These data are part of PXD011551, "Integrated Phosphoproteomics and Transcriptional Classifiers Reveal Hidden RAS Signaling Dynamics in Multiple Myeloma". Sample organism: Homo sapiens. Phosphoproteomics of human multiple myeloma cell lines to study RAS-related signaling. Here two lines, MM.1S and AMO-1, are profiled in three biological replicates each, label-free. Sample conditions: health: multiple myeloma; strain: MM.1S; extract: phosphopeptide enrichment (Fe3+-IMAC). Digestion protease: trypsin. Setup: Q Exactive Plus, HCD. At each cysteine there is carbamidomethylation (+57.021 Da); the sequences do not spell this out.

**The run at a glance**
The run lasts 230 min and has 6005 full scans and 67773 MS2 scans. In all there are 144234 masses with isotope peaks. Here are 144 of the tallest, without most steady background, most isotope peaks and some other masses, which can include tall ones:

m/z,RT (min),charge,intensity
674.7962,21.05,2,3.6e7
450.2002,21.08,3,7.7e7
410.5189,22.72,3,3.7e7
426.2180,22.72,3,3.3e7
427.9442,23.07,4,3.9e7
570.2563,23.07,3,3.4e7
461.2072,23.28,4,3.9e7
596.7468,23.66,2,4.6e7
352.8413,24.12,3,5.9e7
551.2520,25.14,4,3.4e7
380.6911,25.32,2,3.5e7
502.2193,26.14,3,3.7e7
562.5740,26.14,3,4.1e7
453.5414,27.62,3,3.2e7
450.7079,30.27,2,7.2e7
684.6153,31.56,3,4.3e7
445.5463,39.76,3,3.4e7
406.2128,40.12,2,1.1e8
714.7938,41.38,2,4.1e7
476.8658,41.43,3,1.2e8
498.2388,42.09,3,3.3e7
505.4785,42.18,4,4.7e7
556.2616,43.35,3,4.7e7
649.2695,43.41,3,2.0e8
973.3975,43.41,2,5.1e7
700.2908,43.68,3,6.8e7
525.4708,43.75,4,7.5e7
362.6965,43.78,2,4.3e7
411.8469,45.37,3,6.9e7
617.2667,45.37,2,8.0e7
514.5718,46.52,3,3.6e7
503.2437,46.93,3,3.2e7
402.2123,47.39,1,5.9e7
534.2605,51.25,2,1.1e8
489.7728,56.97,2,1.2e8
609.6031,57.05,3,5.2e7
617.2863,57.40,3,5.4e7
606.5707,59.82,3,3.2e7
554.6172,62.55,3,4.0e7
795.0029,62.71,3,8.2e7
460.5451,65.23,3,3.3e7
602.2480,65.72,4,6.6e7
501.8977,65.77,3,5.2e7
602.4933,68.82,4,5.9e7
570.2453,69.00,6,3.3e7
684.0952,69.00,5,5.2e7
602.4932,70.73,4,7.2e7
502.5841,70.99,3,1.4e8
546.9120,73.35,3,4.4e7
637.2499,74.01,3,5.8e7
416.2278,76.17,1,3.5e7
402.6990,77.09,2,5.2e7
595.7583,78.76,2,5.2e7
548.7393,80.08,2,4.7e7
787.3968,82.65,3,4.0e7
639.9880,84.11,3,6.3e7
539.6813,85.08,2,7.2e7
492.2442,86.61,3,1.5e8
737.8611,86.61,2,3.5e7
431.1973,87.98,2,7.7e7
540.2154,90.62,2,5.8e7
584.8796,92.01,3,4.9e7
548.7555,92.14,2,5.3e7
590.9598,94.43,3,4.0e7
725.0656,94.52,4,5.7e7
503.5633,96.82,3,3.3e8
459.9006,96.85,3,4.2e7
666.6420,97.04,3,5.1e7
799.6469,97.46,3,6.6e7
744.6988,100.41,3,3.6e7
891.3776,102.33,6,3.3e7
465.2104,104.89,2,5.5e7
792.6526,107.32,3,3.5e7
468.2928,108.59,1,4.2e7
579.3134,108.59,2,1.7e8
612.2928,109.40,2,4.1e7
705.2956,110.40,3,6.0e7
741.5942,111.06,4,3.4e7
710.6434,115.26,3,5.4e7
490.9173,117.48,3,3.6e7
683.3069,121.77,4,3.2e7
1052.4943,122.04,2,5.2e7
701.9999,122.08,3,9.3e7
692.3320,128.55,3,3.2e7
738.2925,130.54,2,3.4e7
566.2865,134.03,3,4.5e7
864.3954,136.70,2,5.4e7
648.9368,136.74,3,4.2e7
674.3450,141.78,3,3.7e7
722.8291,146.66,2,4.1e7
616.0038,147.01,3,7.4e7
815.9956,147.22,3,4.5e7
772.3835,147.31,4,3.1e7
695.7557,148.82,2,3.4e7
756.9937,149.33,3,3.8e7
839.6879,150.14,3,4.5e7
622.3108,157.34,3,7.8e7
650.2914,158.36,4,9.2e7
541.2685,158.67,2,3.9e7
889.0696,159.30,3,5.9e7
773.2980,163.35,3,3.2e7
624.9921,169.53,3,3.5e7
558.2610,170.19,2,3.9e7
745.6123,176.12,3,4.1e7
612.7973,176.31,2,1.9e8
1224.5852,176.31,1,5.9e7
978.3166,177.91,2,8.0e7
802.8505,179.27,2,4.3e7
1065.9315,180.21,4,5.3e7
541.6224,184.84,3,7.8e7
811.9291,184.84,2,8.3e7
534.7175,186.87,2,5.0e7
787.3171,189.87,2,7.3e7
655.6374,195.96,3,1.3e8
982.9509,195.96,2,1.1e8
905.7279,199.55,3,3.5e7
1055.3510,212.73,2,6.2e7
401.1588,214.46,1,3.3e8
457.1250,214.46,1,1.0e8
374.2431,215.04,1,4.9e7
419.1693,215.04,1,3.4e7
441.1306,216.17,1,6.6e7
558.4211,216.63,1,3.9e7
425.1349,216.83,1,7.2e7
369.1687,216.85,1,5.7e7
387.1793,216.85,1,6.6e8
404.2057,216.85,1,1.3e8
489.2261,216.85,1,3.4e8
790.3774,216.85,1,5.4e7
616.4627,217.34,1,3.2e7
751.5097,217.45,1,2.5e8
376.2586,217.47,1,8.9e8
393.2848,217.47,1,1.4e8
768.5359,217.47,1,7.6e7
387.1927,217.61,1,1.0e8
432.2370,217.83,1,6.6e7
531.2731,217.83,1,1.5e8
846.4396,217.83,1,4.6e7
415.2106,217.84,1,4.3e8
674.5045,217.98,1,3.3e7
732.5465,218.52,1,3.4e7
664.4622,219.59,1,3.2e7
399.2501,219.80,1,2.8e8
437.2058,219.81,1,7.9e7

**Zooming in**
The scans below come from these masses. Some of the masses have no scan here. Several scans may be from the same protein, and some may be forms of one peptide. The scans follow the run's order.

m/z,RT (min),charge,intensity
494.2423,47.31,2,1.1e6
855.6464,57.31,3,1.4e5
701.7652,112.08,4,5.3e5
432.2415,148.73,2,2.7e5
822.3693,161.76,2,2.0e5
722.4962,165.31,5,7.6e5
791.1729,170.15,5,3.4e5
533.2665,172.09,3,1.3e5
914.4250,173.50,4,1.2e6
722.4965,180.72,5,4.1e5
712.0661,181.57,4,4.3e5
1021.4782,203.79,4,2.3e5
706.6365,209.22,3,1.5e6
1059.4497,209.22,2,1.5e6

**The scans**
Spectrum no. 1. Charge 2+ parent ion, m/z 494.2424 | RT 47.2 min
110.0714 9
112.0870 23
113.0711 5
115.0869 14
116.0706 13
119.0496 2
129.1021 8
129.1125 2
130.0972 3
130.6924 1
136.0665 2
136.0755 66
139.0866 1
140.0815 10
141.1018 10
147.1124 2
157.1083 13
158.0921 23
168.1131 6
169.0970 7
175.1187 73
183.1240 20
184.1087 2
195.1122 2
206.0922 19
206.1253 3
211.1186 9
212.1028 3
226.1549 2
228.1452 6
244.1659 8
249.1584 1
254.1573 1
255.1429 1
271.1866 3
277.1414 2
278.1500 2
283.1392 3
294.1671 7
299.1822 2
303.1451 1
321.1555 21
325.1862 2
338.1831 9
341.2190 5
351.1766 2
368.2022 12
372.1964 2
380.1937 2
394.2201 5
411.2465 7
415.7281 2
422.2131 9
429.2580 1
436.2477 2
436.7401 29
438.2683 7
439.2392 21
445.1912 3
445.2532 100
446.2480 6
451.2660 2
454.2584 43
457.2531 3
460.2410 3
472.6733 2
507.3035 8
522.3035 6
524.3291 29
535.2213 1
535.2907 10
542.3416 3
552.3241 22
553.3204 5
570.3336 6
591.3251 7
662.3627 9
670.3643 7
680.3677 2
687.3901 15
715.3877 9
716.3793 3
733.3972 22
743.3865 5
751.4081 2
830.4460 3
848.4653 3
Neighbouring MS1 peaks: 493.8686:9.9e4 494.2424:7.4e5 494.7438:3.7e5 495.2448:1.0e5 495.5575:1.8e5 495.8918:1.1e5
Rank 1: RAAS(+79.97)AIYR
Probability correct: 99%
What each peak is:
175.12,y1
338.18,y2
451.27,y3
522.30,y4
228.15,b2
299.18,b3
157.11,y1-H2O
158.09,y1-NH3
321.16,y2-NH3
591.33,y5-H3PO4
662.36,y6-H3PO4
733.40,y7-H3PO4
211.12,b2-NH3
368.20,b4-H3PO4
439.24,b5-H3PO4
552.32,b6-H3PO4
715.39,b7-H3PO4
129.11,a1
271.19,a3
445.25,precursor-H3PO4++
112.09,imm R-NH3
136.08,imm Y

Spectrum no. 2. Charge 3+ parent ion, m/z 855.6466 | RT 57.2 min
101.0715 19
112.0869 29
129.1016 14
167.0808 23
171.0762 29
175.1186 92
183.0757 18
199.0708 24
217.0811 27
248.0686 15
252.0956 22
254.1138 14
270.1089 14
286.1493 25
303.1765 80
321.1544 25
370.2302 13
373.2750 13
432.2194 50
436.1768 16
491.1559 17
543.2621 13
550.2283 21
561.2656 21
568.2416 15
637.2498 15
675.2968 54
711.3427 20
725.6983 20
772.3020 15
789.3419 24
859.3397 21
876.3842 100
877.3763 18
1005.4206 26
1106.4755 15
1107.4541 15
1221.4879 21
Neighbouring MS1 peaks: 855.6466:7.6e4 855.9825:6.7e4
Rank 1: EAS(+79.97)PSNSCQDSTDTESNNEEQR
Probability correct: 65%
Other contenders: EASPSNS(+79.97)CQDSTDTESNNEEQR (prob. 10%); EASPS(+79.97)NSCQDSTDTESNNEEQR (prob. 10%); EASPSNSCQDS(+79.97)TDTESNNEEQR (prob. 10%)
What each peak is (top candidate):
175.12,y1
303.18,y2
432.22,y3
561.27,y4
675.30,y5
789.34,y6
876.38,y7
1005.42,y8
1106.48,y9
1221.49,y10
286.15,y2-NH3
543.26,y4-H2O
859.34,y7-NH3
183.08,b2-H2O
270.11,b3-H3PO4
568.24,b6-H3PO4
199.07,internal TD-H2O
217.08,internal TD
248.07,internal SC
491.16,internal SCQD
101.07,imm Q
112.09,imm R-NH3

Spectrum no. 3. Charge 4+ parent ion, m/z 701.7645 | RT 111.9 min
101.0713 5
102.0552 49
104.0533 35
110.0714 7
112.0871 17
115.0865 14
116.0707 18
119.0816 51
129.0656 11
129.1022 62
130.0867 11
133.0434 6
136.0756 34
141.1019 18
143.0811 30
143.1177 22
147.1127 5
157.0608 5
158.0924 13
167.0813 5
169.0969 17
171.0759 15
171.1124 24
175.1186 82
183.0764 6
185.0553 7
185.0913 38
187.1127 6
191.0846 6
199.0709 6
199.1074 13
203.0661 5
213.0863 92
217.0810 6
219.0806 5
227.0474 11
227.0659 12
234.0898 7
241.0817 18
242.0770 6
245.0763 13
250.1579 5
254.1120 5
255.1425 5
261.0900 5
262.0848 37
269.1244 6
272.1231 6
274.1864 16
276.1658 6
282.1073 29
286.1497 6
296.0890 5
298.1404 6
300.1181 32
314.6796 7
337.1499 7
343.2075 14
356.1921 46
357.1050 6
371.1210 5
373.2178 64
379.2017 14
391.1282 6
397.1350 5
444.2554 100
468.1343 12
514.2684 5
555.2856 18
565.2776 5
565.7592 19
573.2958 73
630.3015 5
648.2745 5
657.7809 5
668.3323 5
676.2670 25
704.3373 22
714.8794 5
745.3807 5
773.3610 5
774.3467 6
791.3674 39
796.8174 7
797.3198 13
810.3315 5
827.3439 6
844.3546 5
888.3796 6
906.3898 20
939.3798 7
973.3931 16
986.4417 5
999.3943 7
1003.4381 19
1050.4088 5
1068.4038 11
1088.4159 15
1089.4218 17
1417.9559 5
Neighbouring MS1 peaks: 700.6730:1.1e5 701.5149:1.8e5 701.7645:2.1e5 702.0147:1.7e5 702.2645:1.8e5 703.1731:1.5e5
Rank 1: TCEERPAEDGS(+79.97)DEEDPDSMEAPTR as its M+1 isotope
Probability correct: 99%
What each peak is:
175.12,y1
276.17,y2
373.22,y3
187.11,y3++
444.26,y4
573.30,y5
704.34,y6
791.37,y7
906.39,y8
1003.44,y9
262.08,b2
391.13,b3
676.27,b5
844.35,b7
973.39,b8
1088.42,b9
158.09,y1-NH3
356.19,y3-NH3
555.29,y5-H2O
773.36,y7-H2O
774.35,y7-NH3
888.38,y8-H2O
827.34,b7-NH3
234.09,a2
648.27,a5
141.10,internal PA-CO
169.10,internal PA
171.11,internal PT-CO
185.06,internal DS-H2O
185.09,internal DP-CO
191.08,internal SM-CO
199.11,internal PT
203.07,internal DS
213.09,internal DP
217.08,internal ED-CO
219.08,internal SM
227.07,internal ED-H2O
245.08,internal ED
261.09,internal ME
282.11,internal PDS-H2O
286.15,internal ER
298.14,internal PAE
300.12,internal PDS
102.06,imm E
104.05,imm M
112.09,imm R-NH3
133.04,imm C(cam)
1089.42,b9 isotope

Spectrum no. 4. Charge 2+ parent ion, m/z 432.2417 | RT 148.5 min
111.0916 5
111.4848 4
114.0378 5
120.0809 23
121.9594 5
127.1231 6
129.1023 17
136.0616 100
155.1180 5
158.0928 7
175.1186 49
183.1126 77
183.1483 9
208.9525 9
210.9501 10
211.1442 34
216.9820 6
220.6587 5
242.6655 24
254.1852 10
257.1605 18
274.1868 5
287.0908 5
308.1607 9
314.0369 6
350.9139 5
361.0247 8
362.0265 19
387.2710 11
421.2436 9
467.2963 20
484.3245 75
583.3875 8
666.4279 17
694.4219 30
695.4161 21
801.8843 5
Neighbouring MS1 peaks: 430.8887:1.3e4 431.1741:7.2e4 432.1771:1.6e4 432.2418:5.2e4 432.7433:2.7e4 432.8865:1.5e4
Rank 1: VT(+79.97)VPLVR
Probability correct: 99%
What each peak is:
175.12,y1
274.19,y2
387.27,y3
484.32,y4
242.67,y4++
583.39,y5
158.09,y1-NH3
257.16,y2-NH3
467.30,y4-NH3
666.43,y6-H3PO4
183.11,b2-H3PO4
183.15,internal PL-CO
211.14,internal PL

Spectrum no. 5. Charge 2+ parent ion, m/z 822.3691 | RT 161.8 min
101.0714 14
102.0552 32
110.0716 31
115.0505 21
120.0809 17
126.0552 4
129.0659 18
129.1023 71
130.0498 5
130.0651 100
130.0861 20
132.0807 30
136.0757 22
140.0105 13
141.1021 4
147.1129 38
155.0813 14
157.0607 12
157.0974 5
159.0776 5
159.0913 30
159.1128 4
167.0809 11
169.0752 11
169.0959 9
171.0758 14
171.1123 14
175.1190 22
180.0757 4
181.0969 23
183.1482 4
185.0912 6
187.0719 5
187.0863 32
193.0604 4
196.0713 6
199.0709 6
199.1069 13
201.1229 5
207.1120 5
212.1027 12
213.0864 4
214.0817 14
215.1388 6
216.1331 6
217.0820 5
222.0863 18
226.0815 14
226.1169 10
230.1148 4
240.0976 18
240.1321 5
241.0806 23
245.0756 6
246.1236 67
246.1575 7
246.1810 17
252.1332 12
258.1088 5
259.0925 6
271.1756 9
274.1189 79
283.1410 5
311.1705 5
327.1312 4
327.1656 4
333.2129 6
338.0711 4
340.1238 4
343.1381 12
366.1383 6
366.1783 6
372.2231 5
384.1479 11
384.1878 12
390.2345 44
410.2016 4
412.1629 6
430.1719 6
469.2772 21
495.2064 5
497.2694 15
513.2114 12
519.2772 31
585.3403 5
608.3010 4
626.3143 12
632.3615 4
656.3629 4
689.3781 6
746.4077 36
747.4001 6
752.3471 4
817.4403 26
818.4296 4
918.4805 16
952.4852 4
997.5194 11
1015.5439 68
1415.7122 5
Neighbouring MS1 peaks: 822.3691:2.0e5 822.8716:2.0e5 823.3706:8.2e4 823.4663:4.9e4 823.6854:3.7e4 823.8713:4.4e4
Rank 1: SWS(+79.97)STPTAGGIEGSVK
Probability correct: 45%
Other contenders: SWSST(+79.97)PTAGGIEGSVK (prob. 25%); SWSS(+79.97)TPTAGGIEGSVK (prob. 25%)
What each peak is (top candidate):
147.11,y1
246.18,y2
333.21,y3
390.23,y4
519.28,y5
632.36,y6
689.38,y7
746.41,y8
817.44,y9
918.48,y10
1015.54,y11
274.12,b2
129.10,y1-H2O
130.09,y1-NH3
372.22,y4-H2O
343.14,b3-H3PO4
430.17,b4-H3PO4
246.12,a2
212.10,internal TAG-H2O
230.11,internal TAG
327.17,internal PTAG
384.19,internal PTAGG
497.27,internal PTAGGI
102.06,imm E
159.09,imm W

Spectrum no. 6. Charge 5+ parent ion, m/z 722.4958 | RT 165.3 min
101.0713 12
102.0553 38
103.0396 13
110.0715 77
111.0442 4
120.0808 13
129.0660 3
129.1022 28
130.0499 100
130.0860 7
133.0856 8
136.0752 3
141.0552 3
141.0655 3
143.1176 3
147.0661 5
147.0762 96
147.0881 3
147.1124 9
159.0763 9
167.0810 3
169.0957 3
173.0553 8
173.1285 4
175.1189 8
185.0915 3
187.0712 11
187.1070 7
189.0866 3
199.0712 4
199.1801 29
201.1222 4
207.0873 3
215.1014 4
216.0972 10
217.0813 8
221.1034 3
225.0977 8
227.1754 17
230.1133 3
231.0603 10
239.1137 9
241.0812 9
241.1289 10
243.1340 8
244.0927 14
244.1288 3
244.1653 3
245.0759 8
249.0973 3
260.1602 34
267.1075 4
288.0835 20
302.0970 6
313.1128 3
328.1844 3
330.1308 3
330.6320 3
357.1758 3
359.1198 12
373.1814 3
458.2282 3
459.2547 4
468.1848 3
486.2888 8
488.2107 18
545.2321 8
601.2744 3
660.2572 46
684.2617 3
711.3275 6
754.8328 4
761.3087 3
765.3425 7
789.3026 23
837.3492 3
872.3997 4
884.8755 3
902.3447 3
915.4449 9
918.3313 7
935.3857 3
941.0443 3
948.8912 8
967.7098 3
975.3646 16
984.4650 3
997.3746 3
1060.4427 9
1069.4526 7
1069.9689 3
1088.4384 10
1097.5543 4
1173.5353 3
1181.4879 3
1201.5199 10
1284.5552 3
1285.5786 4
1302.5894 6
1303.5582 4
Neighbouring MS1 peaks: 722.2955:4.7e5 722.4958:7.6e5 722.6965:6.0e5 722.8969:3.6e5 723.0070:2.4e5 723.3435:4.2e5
Rank 1: TRDDGDEEGLLTHS(+79.97)EEELEHSQDTDADDGALQ as its M+1 isotope
Probability correct: 75%
Other contenders: TRDDGDEEGLLT(+79.97)HSEEELEHSQDTDADDGALQ as its M+1 isotope (prob. 20%)
What each peak is (top candidate):
147.08,y1
260.16,y2
373.18,b3
488.21,b4
545.23,b5
660.26,b6
330.63,b6++
789.30,b7
918.33,b8
975.36,b9
1088.44,b10
1201.52,b11
601.27,b11++
1302.59,b12
997.37,b17++
935.39,b24+++
129.07,y1-H2O
130.05,y1-NH3
243.13,y2-NH3
241.13,b2-NH3
1284.56,b12-H2O
1285.58,b12-NH3
711.33,b13-H2O++
754.83,b14-H3PO4++
1069.45,b19-H3PO4++
1181.49,b21-H3PO4++
761.31,a7
1173.54,a11
159.08,internal EG-CO
173.06,internal DG
187.07,internal EG
189.09,internal DT-CO
199.07,internal DT-H2O
199.18,internal LL-CO
207.09,internal HS-H2O
216.10,internal SQ
217.08,internal DT
221.10,internal TH-H2O
225.10,internal HS
227.18,internal LL
231.06,internal DD
239.11,internal TH
244.09,internal QD
245.08,internal DE
249.10,internal EH-H2O
267.11,internal EH
288.08,internal DDG
302.10,internal GDE
357.18,internal DGAL
359.12,internal ADDG
468.18,internal HSQD
101.07,imm Q
102.06,imm E
110.07,imm H

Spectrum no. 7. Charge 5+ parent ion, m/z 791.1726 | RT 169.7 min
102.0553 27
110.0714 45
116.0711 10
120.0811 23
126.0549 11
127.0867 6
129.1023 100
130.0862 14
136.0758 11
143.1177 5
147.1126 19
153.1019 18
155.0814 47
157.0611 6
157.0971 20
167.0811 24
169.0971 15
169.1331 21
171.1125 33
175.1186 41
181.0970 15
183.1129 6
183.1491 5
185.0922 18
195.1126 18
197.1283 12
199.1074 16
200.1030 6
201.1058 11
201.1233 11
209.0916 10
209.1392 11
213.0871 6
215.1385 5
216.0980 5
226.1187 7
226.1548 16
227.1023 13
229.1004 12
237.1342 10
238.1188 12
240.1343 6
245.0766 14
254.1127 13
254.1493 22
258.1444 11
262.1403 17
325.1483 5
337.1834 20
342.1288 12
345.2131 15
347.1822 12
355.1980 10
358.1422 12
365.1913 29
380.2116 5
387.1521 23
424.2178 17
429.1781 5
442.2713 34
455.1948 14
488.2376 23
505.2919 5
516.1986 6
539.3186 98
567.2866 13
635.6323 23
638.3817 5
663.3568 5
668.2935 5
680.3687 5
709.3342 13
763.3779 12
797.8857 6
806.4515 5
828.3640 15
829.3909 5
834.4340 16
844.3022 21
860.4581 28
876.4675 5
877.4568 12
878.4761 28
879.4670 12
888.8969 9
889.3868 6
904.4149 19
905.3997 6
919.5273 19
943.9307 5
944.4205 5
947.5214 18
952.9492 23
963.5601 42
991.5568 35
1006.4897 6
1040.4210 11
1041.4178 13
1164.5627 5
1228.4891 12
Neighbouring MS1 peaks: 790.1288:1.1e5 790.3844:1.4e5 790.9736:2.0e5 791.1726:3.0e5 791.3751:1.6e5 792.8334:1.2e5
Rank 1: TPPRDLPTIPGVTSPSSDEPPMEASQSHLRNS(+79.97)PEDK as its M+2 isotope
Probability correct: 60%
Other contenders: TPPRDLPTIPGVTSPSSDEPPMEASQS(+79.97)HLRNSPEDK as its M+2 isotope (prob. 20%); TPPRDLPTIPGVTSPSSDEPPMEAS(+79.97)QSHLRNSPEDK as its M+2 isotope (prob. 10%)
What each peak is (top candidate):
147.11,y1
262.14,y2
488.24,y4
668.29,y17+++
199.11,b2
567.29,b5
680.37,b6
878.48,b8
991.56,b9
129.10,y1-H2O
130.09,y1-NH3
1164.56,y10-H3PO4
904.41,y16-H3PO4++
952.95,y17-H3PO4++
181.10,b2-H2O
380.21,b7-H2O++
860.46,b8-H2O
171.11,a2
963.56,a9
240.13,internal GVT-H2O
254.15,internal PGV
258.14,internal GVT
342.13,internal DEP
355.20,internal PGVT
358.14,internal PME
387.15,internal PSSD
429.18,internal PMEA
455.19,internal EPPM
102.06,imm E
110.07,imm H

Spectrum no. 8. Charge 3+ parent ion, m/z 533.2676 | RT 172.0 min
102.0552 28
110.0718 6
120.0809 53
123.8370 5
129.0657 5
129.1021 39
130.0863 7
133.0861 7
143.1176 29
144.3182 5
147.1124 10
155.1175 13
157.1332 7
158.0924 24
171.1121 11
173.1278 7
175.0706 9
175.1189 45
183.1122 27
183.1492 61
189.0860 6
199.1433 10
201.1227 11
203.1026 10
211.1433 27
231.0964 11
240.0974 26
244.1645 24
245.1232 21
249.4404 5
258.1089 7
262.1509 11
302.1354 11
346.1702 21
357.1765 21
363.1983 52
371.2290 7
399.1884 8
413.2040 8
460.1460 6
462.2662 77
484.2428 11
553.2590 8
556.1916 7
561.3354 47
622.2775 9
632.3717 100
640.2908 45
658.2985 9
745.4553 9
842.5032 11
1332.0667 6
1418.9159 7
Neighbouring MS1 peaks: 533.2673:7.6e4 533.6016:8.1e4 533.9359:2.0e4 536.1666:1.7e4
Rank 1: SST(+79.97)VTEAPIAVVTSR
Probability correct: 50%
Other contenders: SSTVT(+79.97)EAPIAVVTSR (prob. 25%); SS(+79.97)TVTEAPIAVVTSR (prob. 10%); S(+79.97)STVTEAPIAVVTSR (prob. 10%)
What each peak is (top candidate):
175.12,y1
262.15,y2
363.20,y3
462.27,y4
561.34,y5
632.37,y6
745.46,y7
842.50,y8
175.07,b2
158.09,y1-NH3
245.12,y2-NH3
346.17,y3-NH3
258.11,b3-H3PO4
357.18,b4-H3PO4
658.30,b7-H3PO4
143.12,internal AV-CO
171.11,internal AV
173.13,internal VT-CO
183.11,internal VT-H2O
183.15,internal PI-CO
189.09,internal TS
199.14,internal VV
201.12,internal VT
203.10,internal TE-CO
211.14,internal PI
231.10,internal TE
302.14,internal TEA
371.23,internal AVVT
399.19,internal TEAP
102.06,imm E

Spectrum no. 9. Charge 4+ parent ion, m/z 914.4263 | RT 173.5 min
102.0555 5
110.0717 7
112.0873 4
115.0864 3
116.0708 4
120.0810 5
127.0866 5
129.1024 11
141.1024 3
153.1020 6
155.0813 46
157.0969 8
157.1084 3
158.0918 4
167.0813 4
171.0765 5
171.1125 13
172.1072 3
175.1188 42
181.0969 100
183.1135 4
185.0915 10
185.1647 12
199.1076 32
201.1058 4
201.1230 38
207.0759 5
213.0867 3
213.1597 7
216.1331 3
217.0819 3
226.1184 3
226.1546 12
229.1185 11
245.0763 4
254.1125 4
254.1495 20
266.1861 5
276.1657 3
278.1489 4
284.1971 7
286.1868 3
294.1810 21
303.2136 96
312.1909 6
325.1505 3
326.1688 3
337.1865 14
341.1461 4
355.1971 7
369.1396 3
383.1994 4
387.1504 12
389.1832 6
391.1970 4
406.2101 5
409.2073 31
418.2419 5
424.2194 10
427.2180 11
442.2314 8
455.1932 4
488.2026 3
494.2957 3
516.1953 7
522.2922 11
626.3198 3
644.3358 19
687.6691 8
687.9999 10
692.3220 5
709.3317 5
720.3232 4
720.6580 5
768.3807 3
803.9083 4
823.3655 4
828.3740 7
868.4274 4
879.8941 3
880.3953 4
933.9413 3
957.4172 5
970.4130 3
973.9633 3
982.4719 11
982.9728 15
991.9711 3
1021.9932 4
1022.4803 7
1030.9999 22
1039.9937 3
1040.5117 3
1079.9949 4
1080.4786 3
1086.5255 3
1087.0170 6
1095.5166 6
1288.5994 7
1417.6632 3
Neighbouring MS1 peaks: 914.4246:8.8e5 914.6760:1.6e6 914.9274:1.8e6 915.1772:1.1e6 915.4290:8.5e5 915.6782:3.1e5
Rank 1: DLPTIPGVTSPSSDEPPMEASQSHLRNS(+79.97)PEDKR
Probability correct: 60%
Other contenders: DLPTIPGVTSPSSDEPPMEAS(+79.97)QSHLRNSPEDKR (prob. 15%); DLPTIPGVTSPSSDEPPMEASQS(+79.97)HLRNSPEDKR (prob. 10%)
What each peak is (top candidate):
175.12,y1
303.21,y2
418.24,y3
644.34,y5
1079.99,y18++
720.32,y18+++
229.12,b2
326.17,b3
427.22,b4
157.11,y1-H2O
158.09,y1-NH3
286.19,y2-NH3
626.32,y5-H2O
768.38,y13-H3PO4++
803.91,y14-H3PO4++
868.43,y15-H3PO4++
933.94,y16-H3PO4++
982.47,y17-H3PO4++
1031.00,y18-H3PO4++
1095.52,y19-H3PO4++
1288.60,y23-H3PO4++
409.21,b4-H2O
522.29,b5-H2O
201.12,a2
254.15,internal PGV
294.18,internal LPT-H2O
312.19,internal LPT
355.20,internal PGVT
387.15,internal PSSD
442.23,internal PGVTS
455.19,internal EPPM
516.20,internal PSSDE
102.06,imm E
110.07,imm H
112.09,imm R-NH3
720.66,y18+++ isotope
982.97,y17-H3PO4++ isotope

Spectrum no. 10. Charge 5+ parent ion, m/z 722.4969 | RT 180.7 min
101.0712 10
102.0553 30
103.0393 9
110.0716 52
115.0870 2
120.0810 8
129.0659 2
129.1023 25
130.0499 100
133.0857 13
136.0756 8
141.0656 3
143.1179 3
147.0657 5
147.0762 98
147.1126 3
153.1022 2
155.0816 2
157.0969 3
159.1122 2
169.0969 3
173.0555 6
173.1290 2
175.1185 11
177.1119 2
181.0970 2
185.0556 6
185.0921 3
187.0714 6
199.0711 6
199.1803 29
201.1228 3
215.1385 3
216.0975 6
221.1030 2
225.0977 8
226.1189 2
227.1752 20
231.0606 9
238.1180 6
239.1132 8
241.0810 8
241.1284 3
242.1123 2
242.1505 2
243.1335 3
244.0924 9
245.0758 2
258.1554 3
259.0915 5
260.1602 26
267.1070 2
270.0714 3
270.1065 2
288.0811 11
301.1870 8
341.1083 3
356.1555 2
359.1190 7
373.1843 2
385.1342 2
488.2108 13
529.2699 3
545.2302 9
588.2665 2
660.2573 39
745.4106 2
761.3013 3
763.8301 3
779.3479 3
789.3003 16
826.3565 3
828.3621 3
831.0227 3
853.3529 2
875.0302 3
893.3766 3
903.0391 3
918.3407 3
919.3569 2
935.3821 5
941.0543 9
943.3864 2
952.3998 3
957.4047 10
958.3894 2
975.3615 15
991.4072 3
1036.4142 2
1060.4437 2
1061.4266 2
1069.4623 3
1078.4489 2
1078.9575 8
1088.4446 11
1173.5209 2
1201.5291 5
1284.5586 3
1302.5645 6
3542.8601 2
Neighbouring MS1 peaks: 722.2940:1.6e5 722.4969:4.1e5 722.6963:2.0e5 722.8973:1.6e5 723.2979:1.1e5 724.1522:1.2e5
Rank 1: TRDDGDEEGLLTHSEEELEHS(+79.97)QDTDADDGALQ as its M+1 isotope
Probability correct: 55%
Other contenders: TRDDGDEEGLLTHSEEELEHSQDT(+79.97)DADDGALQ as its M+1 isotope (prob. 40%)
What each peak is (top candidate):
147.08,y1
260.16,y2
258.16,b2
373.18,b3
488.21,b4
545.23,b5
660.26,b6
789.30,b7
918.34,b8
975.36,b9
1088.44,b10
1201.53,b11
1302.56,b12
763.83,b14++
828.36,b15++
957.40,b17++
935.38,b24+++
129.07,y1-H2O
130.05,y1-NH3
242.15,y2-H2O
243.13,y2-NH3
241.13,b2-NH3
356.16,b3-NH3
1284.56,b12-H2O
1069.46,b19-H2O++
761.30,a7
173.06,internal DG
187.07,internal EG
199.18,internal LL-CO
215.14,internal LT
216.10,internal QD-CO
221.10,internal TH-H2O
225.10,internal HS
227.18,internal LL
231.06,internal DD
239.11,internal TH
241.08,internal EE-H2O
244.09,internal QD
245.08,internal DE
259.09,internal EE
267.11,internal EH
288.08,internal DDG
359.12,internal ADDG
101.07,imm Q
102.06,imm E
110.07,imm H

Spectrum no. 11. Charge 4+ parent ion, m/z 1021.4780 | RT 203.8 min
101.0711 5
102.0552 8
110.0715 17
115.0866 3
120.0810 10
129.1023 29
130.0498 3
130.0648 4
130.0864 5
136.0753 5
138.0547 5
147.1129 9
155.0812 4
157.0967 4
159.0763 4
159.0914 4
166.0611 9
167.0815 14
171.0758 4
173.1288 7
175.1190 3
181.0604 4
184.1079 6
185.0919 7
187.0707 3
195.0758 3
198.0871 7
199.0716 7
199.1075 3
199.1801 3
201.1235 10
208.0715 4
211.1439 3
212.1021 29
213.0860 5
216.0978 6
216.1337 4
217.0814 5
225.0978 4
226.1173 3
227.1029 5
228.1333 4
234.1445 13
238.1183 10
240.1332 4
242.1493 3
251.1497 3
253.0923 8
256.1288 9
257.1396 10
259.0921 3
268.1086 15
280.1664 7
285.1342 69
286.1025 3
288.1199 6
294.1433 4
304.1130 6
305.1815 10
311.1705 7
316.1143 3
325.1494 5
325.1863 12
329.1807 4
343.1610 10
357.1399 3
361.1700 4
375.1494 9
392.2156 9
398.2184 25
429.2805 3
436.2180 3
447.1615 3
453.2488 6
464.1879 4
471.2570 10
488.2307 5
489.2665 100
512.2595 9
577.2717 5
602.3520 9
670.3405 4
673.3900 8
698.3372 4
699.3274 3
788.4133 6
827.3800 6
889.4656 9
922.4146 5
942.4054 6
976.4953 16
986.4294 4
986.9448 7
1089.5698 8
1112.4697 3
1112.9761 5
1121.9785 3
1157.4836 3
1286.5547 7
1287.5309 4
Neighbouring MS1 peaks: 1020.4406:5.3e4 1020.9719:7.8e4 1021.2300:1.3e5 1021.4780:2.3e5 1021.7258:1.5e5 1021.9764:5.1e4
Rank 1: FHINWEDNTEKLEDAESSNPNLQS(+79.97)LLSTDALPSASK as its M+2 isotope
Probability correct: 50%
Other contenders: FHINWEDNTEKLEDAESS(+79.97)NPNLQSLLSTDALPSASK as its M+2 isotope (prob. 25%); FHINWEDNTEKLEDAES(+79.97)SNPNLQSLLSTDALPSASK as its M+2 isotope (prob. 15%)
What each peak is (top candidate):
147.11,y1
234.14,y2
305.18,y3
392.22,y4
489.27,y5
602.35,y6
673.39,y7
788.41,y8
889.47,y9
976.50,y10
1089.57,y11
285.13,b2
398.22,b3
512.26,b4
698.34,b5
827.38,b6
942.41,b7
1157.48,b9
1286.55,b10
986.43,b16++
129.10,y1-H2O
130.09,y1-NH3
216.13,y2-H2O
471.26,y5-H2O
1121.98,b19-NH3++
257.14,a2
670.34,a5
157.10,internal PS-CO
159.08,internal SA
167.08,internal PS-H2O
173.13,internal LS-CO
184.11,internal NP-CO
185.09,internal PS
187.07,internal DA
198.09,internal NT-H2O
199.07,internal ES-H2O
201.12,internal LS
211.14,internal LP
212.10,internal NP
216.10,internal NT
217.08,internal ES
228.13,internal IN
238.12,internal PSA-H2O
242.15,internal LQ
251.15,internal HI
256.13,internal PSA
286.10,internal ESS-H2O
288.12,internal AES
304.11,internal ESS
316.11,internal EDA
325.19,internal PNL
343.16,internal PSAS
375.15,internal AESS
101.07,imm Q
102.06,imm E
110.07,imm H
120.08,imm F
159.09,imm W

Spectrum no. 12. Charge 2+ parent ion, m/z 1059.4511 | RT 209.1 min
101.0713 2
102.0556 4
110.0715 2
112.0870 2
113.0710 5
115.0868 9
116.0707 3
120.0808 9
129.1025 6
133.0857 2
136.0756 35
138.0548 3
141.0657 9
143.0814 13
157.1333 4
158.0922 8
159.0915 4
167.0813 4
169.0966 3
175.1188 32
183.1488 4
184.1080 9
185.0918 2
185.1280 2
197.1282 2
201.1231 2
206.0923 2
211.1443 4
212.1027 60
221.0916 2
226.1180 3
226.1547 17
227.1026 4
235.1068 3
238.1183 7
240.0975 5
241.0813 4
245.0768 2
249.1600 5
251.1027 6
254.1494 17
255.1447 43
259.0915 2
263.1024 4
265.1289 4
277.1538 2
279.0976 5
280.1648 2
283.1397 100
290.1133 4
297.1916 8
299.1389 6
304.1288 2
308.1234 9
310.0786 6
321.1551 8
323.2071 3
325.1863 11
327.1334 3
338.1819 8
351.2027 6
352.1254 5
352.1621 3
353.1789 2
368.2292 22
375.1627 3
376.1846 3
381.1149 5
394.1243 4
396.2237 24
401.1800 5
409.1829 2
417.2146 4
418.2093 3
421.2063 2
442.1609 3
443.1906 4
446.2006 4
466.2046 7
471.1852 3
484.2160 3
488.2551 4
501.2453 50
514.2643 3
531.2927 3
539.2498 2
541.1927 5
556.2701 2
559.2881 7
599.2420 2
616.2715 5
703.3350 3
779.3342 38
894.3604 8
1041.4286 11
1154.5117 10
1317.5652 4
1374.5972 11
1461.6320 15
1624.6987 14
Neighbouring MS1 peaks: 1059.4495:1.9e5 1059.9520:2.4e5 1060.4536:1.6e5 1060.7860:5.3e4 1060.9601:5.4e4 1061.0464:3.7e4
Rank 1: AAS(+79.97)AIYSGYIFDYDYYR
Probability correct: 99%
What each peak is:
175.12,y1
338.18,y2
501.25,y3
616.27,y4
779.33,y5
894.36,y6
1041.43,y7
1154.51,y8
1317.57,y9
1374.60,y10
1461.63,y11
1624.70,y12
143.08,b2
310.08,b3
381.11,b4
158.09,y1-NH3
321.16,y2-NH3
484.22,y3-NH3
599.24,y4-NH3
212.10,b3-H3PO4
283.14,b4-H3PO4
396.22,b5-H3PO4
559.29,b6-H3PO4
703.34,b8-H3PO4
115.09,a2
157.13,internal AI-CO
185.13,internal AI
221.09,internal GY
235.11,internal FD-CO
249.16,internal IY-CO
251.10,internal YS
263.10,internal FD
277.15,internal IY
279.10,internal DY
290.11,internal YSG-H2O
299.14,internal YY-CO
308.12,internal YSG
327.13,internal YY
352.13,internal S(+79.97)AI
376.18,internal IFD
394.12,internal DYD
421.21,internal IYSG
442.16,internal YDY
471.19,internal YSGY
539.25,internal YIFD
541.19,internal FDYD
112.09,imm R-NH3
120.08,imm F
136.08,imm Y

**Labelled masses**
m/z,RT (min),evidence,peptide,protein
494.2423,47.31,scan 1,RAAS(+79.97)AIYR,a variant or close relative of RALY
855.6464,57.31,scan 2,EAS(+79.97)PSNSCQDSTDTESNNEEQR (site uncertain),IKZF1
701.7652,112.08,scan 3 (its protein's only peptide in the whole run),TCEERPAEDGS(+79.97)DEEDPDSMEAPTR as its M+1 isotope,WDR55 (rests on one peptide)
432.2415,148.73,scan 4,VT(+79.97)VPLVR,RALY
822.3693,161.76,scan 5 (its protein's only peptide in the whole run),SWS(+79.97)STPTAGGIEGSVK (site uncertain),CLIP4 (rests on one peptide)
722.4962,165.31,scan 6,TRDDGDEEGLLTHS(+79.97)EEELEHSQDTDADDGALQ as its M+1 isotope (site uncertain),RALY
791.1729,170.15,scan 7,TPPRDLPTIPGVTSPSSDEPPMEASQSHLRNS(+79.97)PEDK as its M+2 isotope (site uncertain),EIF4EBP1
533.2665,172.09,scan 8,SST(+79.97)VTEAPIAVVTSR (site uncertain),NEK9
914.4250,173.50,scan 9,DLPTIPGVTSPSSDEPPMEASQSHLRNS(+79.97)PEDKR (site uncertain),EIF4EBP1
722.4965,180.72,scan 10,TRDDGDEEGLLTHSEEELEHS(+79.97)QDTDADDGALQ as its M+1 isotope (site uncertain),RALY
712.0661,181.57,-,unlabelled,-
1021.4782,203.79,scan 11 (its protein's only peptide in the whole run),FHINWEDNTEKLEDAESSNPNLQS(+79.97)LLSTDALPSASK as its M+2 isotope (site uncertain),ASF1A (rests on one peptide)
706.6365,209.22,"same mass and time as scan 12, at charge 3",AAS(+79.97)AIYSGYIFDYDYYR,RALY
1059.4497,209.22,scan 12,AAS(+79.97)AIYSGYIFDYDYYR,RALY

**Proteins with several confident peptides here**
- Scans 1, 4, 6, 10 and 12: 4 peptides of RNA-binding protein Raly (RALY, Q9UKM9) or of its close relatives.
- Scans 7 and 9: 2 peptides of Eukaryotic translation initiation factor 4E-binding protein 1 (EIF4EBP1, Q13541). These scans cover residues 70-106 of its 118 residues.